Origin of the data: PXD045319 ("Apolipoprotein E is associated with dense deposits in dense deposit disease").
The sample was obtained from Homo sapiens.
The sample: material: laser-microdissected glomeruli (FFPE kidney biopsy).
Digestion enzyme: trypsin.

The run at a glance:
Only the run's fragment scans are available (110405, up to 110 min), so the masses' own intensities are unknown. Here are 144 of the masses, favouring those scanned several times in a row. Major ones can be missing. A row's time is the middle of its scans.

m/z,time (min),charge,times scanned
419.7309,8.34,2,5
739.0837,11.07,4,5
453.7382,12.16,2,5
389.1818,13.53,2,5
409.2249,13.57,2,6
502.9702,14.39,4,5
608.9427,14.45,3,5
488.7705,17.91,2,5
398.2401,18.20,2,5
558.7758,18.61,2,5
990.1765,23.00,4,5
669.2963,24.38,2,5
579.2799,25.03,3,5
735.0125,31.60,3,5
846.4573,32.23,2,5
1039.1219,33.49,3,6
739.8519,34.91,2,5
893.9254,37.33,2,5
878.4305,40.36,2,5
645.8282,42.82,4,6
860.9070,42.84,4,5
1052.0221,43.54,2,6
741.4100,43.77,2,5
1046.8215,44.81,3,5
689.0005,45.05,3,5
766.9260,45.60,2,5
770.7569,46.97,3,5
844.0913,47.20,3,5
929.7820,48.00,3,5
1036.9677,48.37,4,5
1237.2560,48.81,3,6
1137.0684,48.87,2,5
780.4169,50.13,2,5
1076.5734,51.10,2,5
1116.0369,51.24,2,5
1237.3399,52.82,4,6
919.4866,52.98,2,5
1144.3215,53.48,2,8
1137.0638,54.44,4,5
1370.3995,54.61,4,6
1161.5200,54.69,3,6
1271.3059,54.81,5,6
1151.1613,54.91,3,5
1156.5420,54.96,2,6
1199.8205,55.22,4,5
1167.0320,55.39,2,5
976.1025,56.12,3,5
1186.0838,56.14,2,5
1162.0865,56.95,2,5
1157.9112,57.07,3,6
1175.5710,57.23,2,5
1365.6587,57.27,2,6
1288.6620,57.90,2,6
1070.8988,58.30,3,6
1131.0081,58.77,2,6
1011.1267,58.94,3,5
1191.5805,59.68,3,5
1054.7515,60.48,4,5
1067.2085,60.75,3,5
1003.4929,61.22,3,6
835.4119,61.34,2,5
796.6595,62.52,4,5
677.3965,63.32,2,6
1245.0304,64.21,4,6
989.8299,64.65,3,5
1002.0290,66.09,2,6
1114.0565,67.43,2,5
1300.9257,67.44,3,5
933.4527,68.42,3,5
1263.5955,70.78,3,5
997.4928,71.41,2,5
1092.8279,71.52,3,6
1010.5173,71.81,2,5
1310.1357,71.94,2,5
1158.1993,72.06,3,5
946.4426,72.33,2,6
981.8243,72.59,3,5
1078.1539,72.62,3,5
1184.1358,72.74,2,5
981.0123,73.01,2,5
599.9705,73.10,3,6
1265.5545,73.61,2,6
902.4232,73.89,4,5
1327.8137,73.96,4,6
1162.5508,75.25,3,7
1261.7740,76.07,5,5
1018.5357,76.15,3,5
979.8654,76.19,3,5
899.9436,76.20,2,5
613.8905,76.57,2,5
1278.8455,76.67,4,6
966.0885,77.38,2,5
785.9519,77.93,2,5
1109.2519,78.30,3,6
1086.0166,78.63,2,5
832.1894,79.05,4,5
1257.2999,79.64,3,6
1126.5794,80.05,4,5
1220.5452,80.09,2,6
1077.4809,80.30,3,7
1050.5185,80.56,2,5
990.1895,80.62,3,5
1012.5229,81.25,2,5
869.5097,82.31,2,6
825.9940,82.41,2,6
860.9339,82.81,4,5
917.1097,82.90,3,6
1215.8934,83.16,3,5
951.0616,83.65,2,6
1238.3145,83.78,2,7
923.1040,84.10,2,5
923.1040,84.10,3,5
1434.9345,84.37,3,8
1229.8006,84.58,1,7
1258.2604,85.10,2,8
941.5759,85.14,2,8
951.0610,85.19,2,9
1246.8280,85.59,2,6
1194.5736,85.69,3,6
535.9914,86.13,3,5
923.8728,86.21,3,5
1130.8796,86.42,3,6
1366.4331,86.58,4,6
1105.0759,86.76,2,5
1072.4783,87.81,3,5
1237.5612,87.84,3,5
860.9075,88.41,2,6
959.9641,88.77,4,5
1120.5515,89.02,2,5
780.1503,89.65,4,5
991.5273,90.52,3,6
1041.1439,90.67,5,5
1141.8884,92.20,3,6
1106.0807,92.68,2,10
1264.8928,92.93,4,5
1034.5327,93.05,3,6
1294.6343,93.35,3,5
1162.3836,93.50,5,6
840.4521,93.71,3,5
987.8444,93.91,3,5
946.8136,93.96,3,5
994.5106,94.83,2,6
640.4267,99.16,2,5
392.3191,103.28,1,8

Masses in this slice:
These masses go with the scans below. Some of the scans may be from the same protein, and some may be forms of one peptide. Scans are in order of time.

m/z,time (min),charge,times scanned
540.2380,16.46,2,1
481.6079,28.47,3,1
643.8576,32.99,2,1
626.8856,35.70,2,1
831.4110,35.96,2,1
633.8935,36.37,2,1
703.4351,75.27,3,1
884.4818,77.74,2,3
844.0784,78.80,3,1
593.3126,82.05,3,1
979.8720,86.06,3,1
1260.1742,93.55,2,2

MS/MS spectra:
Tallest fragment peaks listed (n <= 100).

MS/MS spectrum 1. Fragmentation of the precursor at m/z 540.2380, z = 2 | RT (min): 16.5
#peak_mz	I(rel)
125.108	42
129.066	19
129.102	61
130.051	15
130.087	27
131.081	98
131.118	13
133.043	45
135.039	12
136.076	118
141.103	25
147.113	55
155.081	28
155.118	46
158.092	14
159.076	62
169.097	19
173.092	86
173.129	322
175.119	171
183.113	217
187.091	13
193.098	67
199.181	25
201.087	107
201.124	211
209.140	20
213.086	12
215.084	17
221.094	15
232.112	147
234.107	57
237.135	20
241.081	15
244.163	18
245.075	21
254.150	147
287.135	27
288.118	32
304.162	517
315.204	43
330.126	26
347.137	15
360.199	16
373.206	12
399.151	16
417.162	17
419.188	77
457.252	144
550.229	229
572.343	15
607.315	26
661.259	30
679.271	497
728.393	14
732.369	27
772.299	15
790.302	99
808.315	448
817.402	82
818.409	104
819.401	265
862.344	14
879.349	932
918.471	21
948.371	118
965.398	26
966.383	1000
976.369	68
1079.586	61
Peptide: LSAEEMDER - very strong, 99%
From: Ras GTPase-activating-like protein IQGAP2 (IQGAP2, Q13576)
Matched peaks: 175.119 y1; 304.162 y2; 419.188 y3; 550.229 y4; 679.271 y5; 808.315 y6; 879.349 y7; 966.383 y8; 201.124 b2; 158.092 y1-NH3; 287.135 y2-NH3; 661.259 y5-H2O; 790.302 y6-H2O; 948.371 y8-H2O; 183.113 b2-H2O; 254.150 b3-H2O; 173.129 a2; 244.163 a3; 131.081 int SA-CO; 159.076 int SA; 173.092 int AE-CO; 201.087 int AE; 245.075 int DE; 288.118 int SAE; 417.162 int SAEE
Likely interfering peptide: C[+57.0215]VSC[+57.0215]LPGQR (2+, m/z 538.75): 347.137 b3; 360.199 y3; 457.252 y4; 817.402 y7

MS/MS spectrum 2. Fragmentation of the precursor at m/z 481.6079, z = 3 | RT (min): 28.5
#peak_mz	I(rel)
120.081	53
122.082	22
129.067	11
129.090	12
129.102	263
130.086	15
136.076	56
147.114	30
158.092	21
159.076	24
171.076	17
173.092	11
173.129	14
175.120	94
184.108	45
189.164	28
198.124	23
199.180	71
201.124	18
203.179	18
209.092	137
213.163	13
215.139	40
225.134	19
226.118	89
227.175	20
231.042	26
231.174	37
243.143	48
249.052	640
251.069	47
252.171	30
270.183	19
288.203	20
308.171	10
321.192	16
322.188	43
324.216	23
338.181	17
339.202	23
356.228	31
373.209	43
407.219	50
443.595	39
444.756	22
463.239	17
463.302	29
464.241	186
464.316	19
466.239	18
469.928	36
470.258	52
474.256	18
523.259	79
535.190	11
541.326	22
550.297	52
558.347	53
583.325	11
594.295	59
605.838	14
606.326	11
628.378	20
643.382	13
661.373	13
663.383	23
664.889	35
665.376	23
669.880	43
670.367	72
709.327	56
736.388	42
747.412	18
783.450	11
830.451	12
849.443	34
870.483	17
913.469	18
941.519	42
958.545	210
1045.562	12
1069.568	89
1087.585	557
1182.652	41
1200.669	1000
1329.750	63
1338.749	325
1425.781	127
Peptide: NKLEASIENLRR - very strong, 99%
From: Ras GTPase-activating-like protein IQGAP2 (IQGAP2, Q13576)
Matched peaks: 175.120 y1; 558.347 y4; 958.545 y8; 1087.585 y9; 1200.669 y10; 664.889 y11^2; 443.595 y11^3; 243.143 b2; 356.228 b3; 158.092 y1-NH3; 541.326 y4-NH3; 670.367 y5-NH3; 783.450 y6-NH3; 870.483 y7-NH3; 941.519 y8-NH3; 1069.568 y9-H2O; 1182.652 y10-H2O; 225.134 b2-H2O; 226.118 b2-NH3; 339.202 b3-NH3; 159.076 int AS; 173.129 int SI-CO; 201.124 int SI; 470.258 int IENL
Likely interfering peptide: IAHVELADAGQYR (3+, m/z 481.59): 322.188 b3; 338.181 y2; 466.239 y3; 523.259 y4; 550.297 b5; 594.295 y5; 663.383 b6; 709.327 y6; 849.443 b8

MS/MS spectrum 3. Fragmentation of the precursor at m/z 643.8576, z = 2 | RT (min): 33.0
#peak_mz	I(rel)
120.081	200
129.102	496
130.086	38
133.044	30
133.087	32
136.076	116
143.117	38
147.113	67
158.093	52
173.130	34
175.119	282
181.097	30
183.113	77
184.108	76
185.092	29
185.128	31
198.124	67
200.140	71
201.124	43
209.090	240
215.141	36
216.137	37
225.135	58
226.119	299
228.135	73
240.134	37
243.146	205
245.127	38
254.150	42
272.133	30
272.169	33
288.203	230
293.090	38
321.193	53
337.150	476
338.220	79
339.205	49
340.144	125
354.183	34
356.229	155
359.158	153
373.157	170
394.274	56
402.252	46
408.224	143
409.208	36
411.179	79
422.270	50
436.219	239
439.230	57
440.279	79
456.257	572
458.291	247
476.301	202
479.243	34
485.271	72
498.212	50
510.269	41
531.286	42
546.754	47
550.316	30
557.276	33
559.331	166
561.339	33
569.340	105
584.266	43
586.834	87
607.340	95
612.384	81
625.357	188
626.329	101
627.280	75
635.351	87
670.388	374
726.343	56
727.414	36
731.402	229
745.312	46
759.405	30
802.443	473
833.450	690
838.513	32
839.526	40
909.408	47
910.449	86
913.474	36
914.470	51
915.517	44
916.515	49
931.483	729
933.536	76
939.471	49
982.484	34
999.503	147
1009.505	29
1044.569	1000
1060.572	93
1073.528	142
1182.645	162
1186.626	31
Compared with scan 2, this peptide measures about 156.10 Da lighter. The peaks in common include scan 2's b2, b3 and y1. Moved by the same mass, divided by the ion's charge: scan 2's y8 to 802.443 (y7 here), y9 to 931.483 (y8 here), y10 to 1044.569 (y9 here), y11^2 to 586.834 (y10^2 here).
Peptide: NKLEASIENLR - very strong, 99%
From: Ras GTPase-activating-like protein IQGAP2 (IQGAP2, Q13576)
Matched peaks: 175.119 y1; 288.203 y2; 531.286 y4; 731.402 y6; 802.443 y7; 931.483 y8; 1044.569 y9; 586.834 y10^2; 243.146 b2; 356.229 b3; 485.271 b4; 999.503 b9; 158.093 y1-NH3; 913.474 y8-H2O; 225.135 b2-H2O; 226.119 b2-NH3; 338.220 b3-H2O; 339.205 b3-NH3; 982.484 b9-NH3; 635.351 parent-NH3^2
Likely interfering peptide: HEM[+15.9949]PPHIYAITDTAYR (3+, m/z 644.31): 510.269 y4; 726.343 y6; 745.312 b6; 1073.528 y9

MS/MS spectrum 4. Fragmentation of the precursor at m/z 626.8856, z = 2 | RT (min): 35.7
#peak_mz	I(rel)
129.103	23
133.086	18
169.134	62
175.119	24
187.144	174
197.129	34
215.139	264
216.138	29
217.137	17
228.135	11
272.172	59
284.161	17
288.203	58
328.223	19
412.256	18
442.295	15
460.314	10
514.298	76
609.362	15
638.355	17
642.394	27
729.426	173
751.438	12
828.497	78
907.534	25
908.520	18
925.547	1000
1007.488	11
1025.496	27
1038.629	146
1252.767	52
Peptide: TLLPVSKPEIR - very strong, 99%
From: Complement C5 (C5, P01031)
Matched peaks: 175.119 y1; 288.203 y2; 514.298 y4; 642.394 y5; 729.426 y6; 828.497 y7; 925.547 y8; 1038.629 y9; 215.139 b2; 328.223 b3; 907.534 y8-H2O; 908.520 y8-NH3; 197.129 b2-H2O; 187.144 a2; 1252.767 parent; 284.161 int PVS; 412.256 int PVSK; 638.355 int PVSKPE

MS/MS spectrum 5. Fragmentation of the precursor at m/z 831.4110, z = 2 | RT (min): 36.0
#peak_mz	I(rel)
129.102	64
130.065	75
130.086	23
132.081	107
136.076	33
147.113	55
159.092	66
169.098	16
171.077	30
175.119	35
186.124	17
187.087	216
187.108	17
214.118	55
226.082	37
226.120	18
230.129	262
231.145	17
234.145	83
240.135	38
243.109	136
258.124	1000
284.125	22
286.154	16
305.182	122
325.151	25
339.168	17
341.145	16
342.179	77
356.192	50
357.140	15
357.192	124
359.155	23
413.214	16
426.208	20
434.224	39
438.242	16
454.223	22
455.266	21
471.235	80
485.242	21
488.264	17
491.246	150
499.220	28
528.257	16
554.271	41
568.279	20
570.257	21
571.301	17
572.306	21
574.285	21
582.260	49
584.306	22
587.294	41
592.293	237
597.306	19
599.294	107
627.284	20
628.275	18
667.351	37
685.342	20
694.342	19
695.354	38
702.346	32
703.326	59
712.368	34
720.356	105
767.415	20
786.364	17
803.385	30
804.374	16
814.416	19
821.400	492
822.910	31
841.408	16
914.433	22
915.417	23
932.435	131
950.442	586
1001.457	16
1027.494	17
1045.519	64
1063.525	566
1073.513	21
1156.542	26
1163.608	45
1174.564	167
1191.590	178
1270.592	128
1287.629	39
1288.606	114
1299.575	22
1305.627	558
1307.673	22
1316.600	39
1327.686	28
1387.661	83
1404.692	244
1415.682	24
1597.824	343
Peptide: AWVNQLETQTGEASK - very strong, 99%
From: Ras GTPase-activating-like protein IQGAP2 (IQGAP2, Q13576)
Matched peaks: 147.113 y1; 234.145 y2; 305.182 y3; 434.224 y4; 491.246 y5; 592.293 y6; 720.356 y7; 821.400 y8; 950.442 y9; 1063.525 y10; 1191.590 y11; 1305.627 y12; 1404.692 y13; 258.124 b2; 357.192 b3; 471.235 b4; 599.294 b5; 129.102 y1-H2O; 130.086 y1-NH3; 574.285 y6-H2O; 702.346 y7-H2O; 703.326 y7-NH3; 803.385 y8-H2O; 804.374 y8-NH3; 932.435 y9-H2O; 1045.519 y10-H2O; 1174.564 y11-NH3; 587.294 y11-H2O^2; 1287.629 y12-H2O; 1288.606 y12-NH3; 1387.661 y13-NH3; 694.342 y13-NH3^2; 695.354 b6-NH3; 230.129 a2; 571.301 a5; 186.124 int VN-CO; 214.118 int VN; 243.109 int NQ; 286.154 int WV; 341.145 int ETQ-H2O; 342.179 int VNQ; 356.192 int NQL; 359.155 int ETQ; 528.257 int WVNQ; 159.092 imm. W

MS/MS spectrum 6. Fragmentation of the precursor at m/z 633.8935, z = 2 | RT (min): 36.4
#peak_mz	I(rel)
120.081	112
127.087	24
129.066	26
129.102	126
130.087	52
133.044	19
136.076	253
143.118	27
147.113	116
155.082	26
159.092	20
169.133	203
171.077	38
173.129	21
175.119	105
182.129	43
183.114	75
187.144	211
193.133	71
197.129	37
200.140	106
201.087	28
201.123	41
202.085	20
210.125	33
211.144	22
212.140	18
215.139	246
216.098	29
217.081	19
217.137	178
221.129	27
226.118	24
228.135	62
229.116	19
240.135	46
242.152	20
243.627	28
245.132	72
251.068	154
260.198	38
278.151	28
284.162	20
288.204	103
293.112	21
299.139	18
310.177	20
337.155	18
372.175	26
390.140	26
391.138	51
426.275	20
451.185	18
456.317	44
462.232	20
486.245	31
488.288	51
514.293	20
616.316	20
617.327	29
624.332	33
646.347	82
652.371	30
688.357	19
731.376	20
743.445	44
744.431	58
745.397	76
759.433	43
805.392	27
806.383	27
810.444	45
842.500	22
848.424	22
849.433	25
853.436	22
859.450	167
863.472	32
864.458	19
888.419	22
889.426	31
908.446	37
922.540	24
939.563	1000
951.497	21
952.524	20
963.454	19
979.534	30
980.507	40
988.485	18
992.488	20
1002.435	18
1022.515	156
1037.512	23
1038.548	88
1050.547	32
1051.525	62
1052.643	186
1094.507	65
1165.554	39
Against scan 4, this peptide measures about 14.02 Da heavier. Shared peaks include that scan's b2, y1, y2 and y4. Moved by the same mass: that scan's y6 to 743.445, y7 to 842.500, y8 to 939.563, y9 to 1052.643.
Peptide: TLLPVSK[+14.0157]PEIR - strong, 85%; another sequence or form - very weak, 15%
From: Complement C5 (C5, P01031)
Matched peaks: 175.119 y1; 288.204 y2; 514.293 y4; 743.445 y6; 842.500 y7; 939.563 y8; 1052.643 y9; 215.139 b2; 922.540 y8-NH3; 197.129 b2-H2O; 187.144 a2; 284.162 int PVS; 652.371 int PVSK[+14.0157]PE

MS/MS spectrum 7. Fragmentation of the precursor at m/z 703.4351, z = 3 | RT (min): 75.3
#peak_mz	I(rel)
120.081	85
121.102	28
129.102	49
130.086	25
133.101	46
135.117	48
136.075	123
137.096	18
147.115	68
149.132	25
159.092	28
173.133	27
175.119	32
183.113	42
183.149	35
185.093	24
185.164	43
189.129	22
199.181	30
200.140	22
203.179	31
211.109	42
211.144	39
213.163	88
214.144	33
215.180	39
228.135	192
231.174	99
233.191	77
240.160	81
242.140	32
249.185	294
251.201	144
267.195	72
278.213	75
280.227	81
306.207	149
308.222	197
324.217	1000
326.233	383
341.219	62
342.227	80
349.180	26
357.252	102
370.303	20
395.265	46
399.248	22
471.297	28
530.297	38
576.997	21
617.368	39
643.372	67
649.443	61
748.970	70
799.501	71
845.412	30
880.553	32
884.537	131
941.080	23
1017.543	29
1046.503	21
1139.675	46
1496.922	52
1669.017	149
Peptide: LNLVATPLFLK[+14.0157]PGIPYPIK - moderate, 80%; another sequence or form - very weak, 20%
From: Complement C5 (C5, P01031), if the peptide is right
Matched peaks: 147.115 y1; 357.252 y3; 617.368 y5; 884.537 y8; 1496.922 y13; 748.970 y13^2; 799.501 y14^2; 1669.017 y15; 941.080 y17^2; 228.135 b2; 341.219 b3; 129.102 y1-H2O; 130.086 y1-NH3; 211.109 b2-NH3; 200.140 a2; 471.297 int PLFL; 120.081 imm. F; 136.075 imm. Y

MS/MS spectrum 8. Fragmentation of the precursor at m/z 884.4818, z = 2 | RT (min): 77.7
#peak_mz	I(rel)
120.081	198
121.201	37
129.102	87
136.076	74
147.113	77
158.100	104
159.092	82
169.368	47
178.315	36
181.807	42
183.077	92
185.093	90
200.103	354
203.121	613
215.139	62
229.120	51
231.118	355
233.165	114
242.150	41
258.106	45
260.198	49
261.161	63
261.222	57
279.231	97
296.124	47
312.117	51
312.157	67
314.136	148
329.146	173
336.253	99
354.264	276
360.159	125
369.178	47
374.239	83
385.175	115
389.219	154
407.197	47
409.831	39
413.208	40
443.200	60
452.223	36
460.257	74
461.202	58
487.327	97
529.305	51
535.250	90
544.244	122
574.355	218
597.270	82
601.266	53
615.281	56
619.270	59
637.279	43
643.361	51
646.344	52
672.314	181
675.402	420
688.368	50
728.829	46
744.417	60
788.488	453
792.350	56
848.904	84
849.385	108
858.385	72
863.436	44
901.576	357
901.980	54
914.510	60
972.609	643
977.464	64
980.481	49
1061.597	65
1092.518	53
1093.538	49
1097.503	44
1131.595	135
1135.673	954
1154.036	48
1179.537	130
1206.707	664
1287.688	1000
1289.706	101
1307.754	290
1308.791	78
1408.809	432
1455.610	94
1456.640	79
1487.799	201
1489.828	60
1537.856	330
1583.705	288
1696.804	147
Peptide: MVETTAYALLTSLNLK - very strong, 99%
From: Complement C5 (C5, P01031)
Matched peaks: 147.113 y1; 260.198 y2; 374.239 y3; 487.327 y4; 574.355 y5; 675.402 y6; 788.488 y7; 901.576 y8; 972.609 y9; 1135.673 y10; 1206.707 y11; 1307.754 y12; 1408.809 y13; 1537.856 y14; 231.118 b2; 360.159 b3; 461.202 b4; 980.481 b9; 129.102 y1-H2O; 443.200 b4-H2O; 544.244 b5-H2O; 615.281 b6-H2O; 849.385 b8-H2O; 203.121 a2; 215.139 int LT; 229.120 int VE; 136.076 imm. Y
Likely interfering peptide: AQELQQTGVLGAFESSFWHMQEK (3+, m/z 884.42): 200.103 b2; 329.146 b3; 535.250 y4; 672.314 y5; 1583.705 y13

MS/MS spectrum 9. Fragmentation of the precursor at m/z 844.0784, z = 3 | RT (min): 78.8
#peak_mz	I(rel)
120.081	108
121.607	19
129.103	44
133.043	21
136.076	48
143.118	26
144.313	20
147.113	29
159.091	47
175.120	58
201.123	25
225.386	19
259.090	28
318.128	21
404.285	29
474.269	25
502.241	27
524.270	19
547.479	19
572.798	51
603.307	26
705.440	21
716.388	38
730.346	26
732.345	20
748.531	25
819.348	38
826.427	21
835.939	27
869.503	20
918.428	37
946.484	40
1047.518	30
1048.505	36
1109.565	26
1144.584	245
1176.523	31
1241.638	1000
Peptide: WMEVC[+57.0215]LVEELPPTTELEEGLR - very strong, 99%
From: Ras GTPase-activating-like protein IQGAP2 (IQGAP2, Q13576)
Matched peaks: 175.120 y1; 474.269 y4; 603.307 y5; 716.388 y6; 946.484 y8; 1047.518 y9; 524.270 y9^2; 1144.584 y10; 572.798 y10^2; 1241.638 y11; 318.128 b2; 819.348 b6; 918.428 b7; 1176.523 b9; 133.043 imm. C(cam); 159.091 imm. W

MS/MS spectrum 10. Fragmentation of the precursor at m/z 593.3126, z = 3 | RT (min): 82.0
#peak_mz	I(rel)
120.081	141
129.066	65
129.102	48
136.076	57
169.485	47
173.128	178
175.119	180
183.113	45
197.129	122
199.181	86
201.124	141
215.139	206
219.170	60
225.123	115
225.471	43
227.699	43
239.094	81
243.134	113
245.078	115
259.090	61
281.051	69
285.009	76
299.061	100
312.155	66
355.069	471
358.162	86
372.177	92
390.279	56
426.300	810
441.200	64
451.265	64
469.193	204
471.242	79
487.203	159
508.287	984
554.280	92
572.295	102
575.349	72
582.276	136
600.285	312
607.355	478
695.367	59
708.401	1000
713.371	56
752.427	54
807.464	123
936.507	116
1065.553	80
Peptide: EIEDIIEEVTVGYIR - very strong, 99%
From: Ras GTPase-activating-like protein IQGAP2 (IQGAP2, Q13576)
Matched peaks: 175.119 y1; 451.265 y3; 508.287 y4; 607.355 y5; 708.401 y6; 807.464 y7; 936.507 y8; 1065.553 y9; 243.134 b2; 372.177 b3; 487.203 b4; 600.285 b5; 713.371 b6; 225.123 b2-H2O; 469.193 b4-H2O; 582.276 b5-H2O; 695.367 b6-H2O; 215.139 a2; 572.295 a5; 173.128 int VT-CO; 183.113 int VT-H2O; 201.124 int VT; 245.078 int ED; 259.090 int EE; 358.162 int IED; 471.242 int IEDI; 136.076 imm. Y

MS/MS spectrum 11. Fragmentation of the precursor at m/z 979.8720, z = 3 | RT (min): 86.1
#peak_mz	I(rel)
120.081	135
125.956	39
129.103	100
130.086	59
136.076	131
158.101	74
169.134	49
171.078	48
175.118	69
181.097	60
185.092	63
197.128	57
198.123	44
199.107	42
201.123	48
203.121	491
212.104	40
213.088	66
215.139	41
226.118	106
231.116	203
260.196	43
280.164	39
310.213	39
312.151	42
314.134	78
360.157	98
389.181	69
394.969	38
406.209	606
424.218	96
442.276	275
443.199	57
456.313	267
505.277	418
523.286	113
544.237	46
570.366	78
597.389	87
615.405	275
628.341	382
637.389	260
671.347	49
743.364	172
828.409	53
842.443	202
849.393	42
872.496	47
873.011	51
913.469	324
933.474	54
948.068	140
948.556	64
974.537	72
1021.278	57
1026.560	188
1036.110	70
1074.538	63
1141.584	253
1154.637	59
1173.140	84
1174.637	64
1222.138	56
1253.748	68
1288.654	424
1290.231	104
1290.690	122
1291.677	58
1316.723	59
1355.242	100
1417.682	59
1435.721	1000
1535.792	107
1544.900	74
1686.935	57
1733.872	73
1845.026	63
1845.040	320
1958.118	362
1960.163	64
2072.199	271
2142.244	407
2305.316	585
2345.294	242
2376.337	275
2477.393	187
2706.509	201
Compared with scan 8, this peptide measures about 1169.65 Da heavier. Shared peaks include that scan's b2, b3 and y2. Moved by the same mass: that scan's y6 to 1845.040 (y16 here), y7 to 1958.118 (y17 here), y9 to 2142.244 (y19 here), y10 to 2305.316 (y20 here), y11 to 2376.337 (y21 here).
Peptide: MVETTAYALLTSLNLK[+14.0157]DINYVNPVIK - moderate, 80%; another sequence or form - very weak, 20%
From: Complement C5 (C5, P01031), if the peptide is right
Matched peaks: 260.196 y2; 456.313 y4; 570.366 y5; 1174.637 y10; 872.496 y15^2; 1845.040 y16; 1958.118 y17; 1036.110 y18^2; 2142.244 y19; 2305.316 y20; 2376.337 y21; 2477.393 y22; 231.116 b2; 360.157 b3; 129.103 y1-H2O; 130.086 y1-NH3; 443.199 b4-H2O; 544.237 b5-H2O; 849.393 b8-H2O; 203.121 a2; 310.213 int PVI; 136.076 imm. Y

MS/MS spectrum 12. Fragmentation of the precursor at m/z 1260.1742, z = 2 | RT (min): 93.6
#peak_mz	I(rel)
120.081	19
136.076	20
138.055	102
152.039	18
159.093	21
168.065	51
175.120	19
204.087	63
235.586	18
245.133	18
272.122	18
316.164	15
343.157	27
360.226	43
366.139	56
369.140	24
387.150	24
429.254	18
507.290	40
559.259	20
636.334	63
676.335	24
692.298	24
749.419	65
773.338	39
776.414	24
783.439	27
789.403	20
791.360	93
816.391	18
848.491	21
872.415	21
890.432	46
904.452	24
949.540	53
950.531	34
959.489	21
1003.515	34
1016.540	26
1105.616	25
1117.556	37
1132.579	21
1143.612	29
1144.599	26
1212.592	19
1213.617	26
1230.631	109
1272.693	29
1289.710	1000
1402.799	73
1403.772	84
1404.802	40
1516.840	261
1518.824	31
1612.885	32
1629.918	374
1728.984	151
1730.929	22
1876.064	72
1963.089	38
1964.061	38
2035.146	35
Peptide: VDDGVASFVLNLPSGVTVLEFNVK - very strong, 99%
From: Complement C5 (C5, P01031)
Matched peaks: 360.226 y3; 507.290 y4; 636.334 y5; 749.419 y6; 848.491 y7; 949.540 y8; 1105.616 y10; 1289.710 y12; 1402.799 y13; 1516.840 y14; 1629.918 y15; 1728.984 y16; 1876.064 y17; 1963.089 y18; 387.150 b4; 791.360 b8; 890.432 b9; 1003.515 b10; 1117.556 b11; 1230.631 b12; 1272.693 y12-NH3; 1612.885 y15-NH3; 1144.599 y22-NH3^2; 369.140 b4-H2O; 773.338 b8-H2O; 872.415 b9-H2O; 1213.617 b12-NH3; 272.122 int DGV; 120.081 imm. F

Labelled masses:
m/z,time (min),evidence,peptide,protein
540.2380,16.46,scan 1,LSAEEMDER,IQGAP2
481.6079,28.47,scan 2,NKLEASIENLRR,IQGAP2
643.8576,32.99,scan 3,NKLEASIENLR,IQGAP2
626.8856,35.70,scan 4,TLLPVSKPEIR,C5
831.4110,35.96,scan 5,AWVNQLETQTGEASK,IQGAP2
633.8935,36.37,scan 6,TLLPVSK[+14.0157]PEIR,C5
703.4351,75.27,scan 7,LNLVATPLFLK[+14.0157]PGIPYPIK (uncertain),"C5, if the peptide is right"
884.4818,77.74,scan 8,MVETTAYALLTSLNLK,C5
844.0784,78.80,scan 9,WMEVC[+57.0215]LVEELPPTTELEEGLR,IQGAP2
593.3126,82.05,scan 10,EIEDIIEEVTVGYIR,IQGAP2
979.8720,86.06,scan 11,MVETTAYALLTSLNLK[+14.0157]DINYVNPVIK (uncertain),"C5, if the peptide is right"
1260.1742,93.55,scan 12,VDDGVASFVLNLPSGVTVLEFNVK,C5

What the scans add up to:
- Scans 1, 2, 3, 5, 9 and 10: 6 peptides of Ras GTPase-activating-like protein IQGAP2 (IQGAP2, Q13576). These scans cover residues 23-31, 50-70, 639-653, 1010-1024 and 1042-1053 of its 1575 residues.
- Scans 4, 6, 8 and 12: 3 peptides of Complement C5 (C5, P01031). These scans cover residues 413-436, 756-766 and 1247-1262 of its 1676 residues. Scans 7 and 11 may belong here too.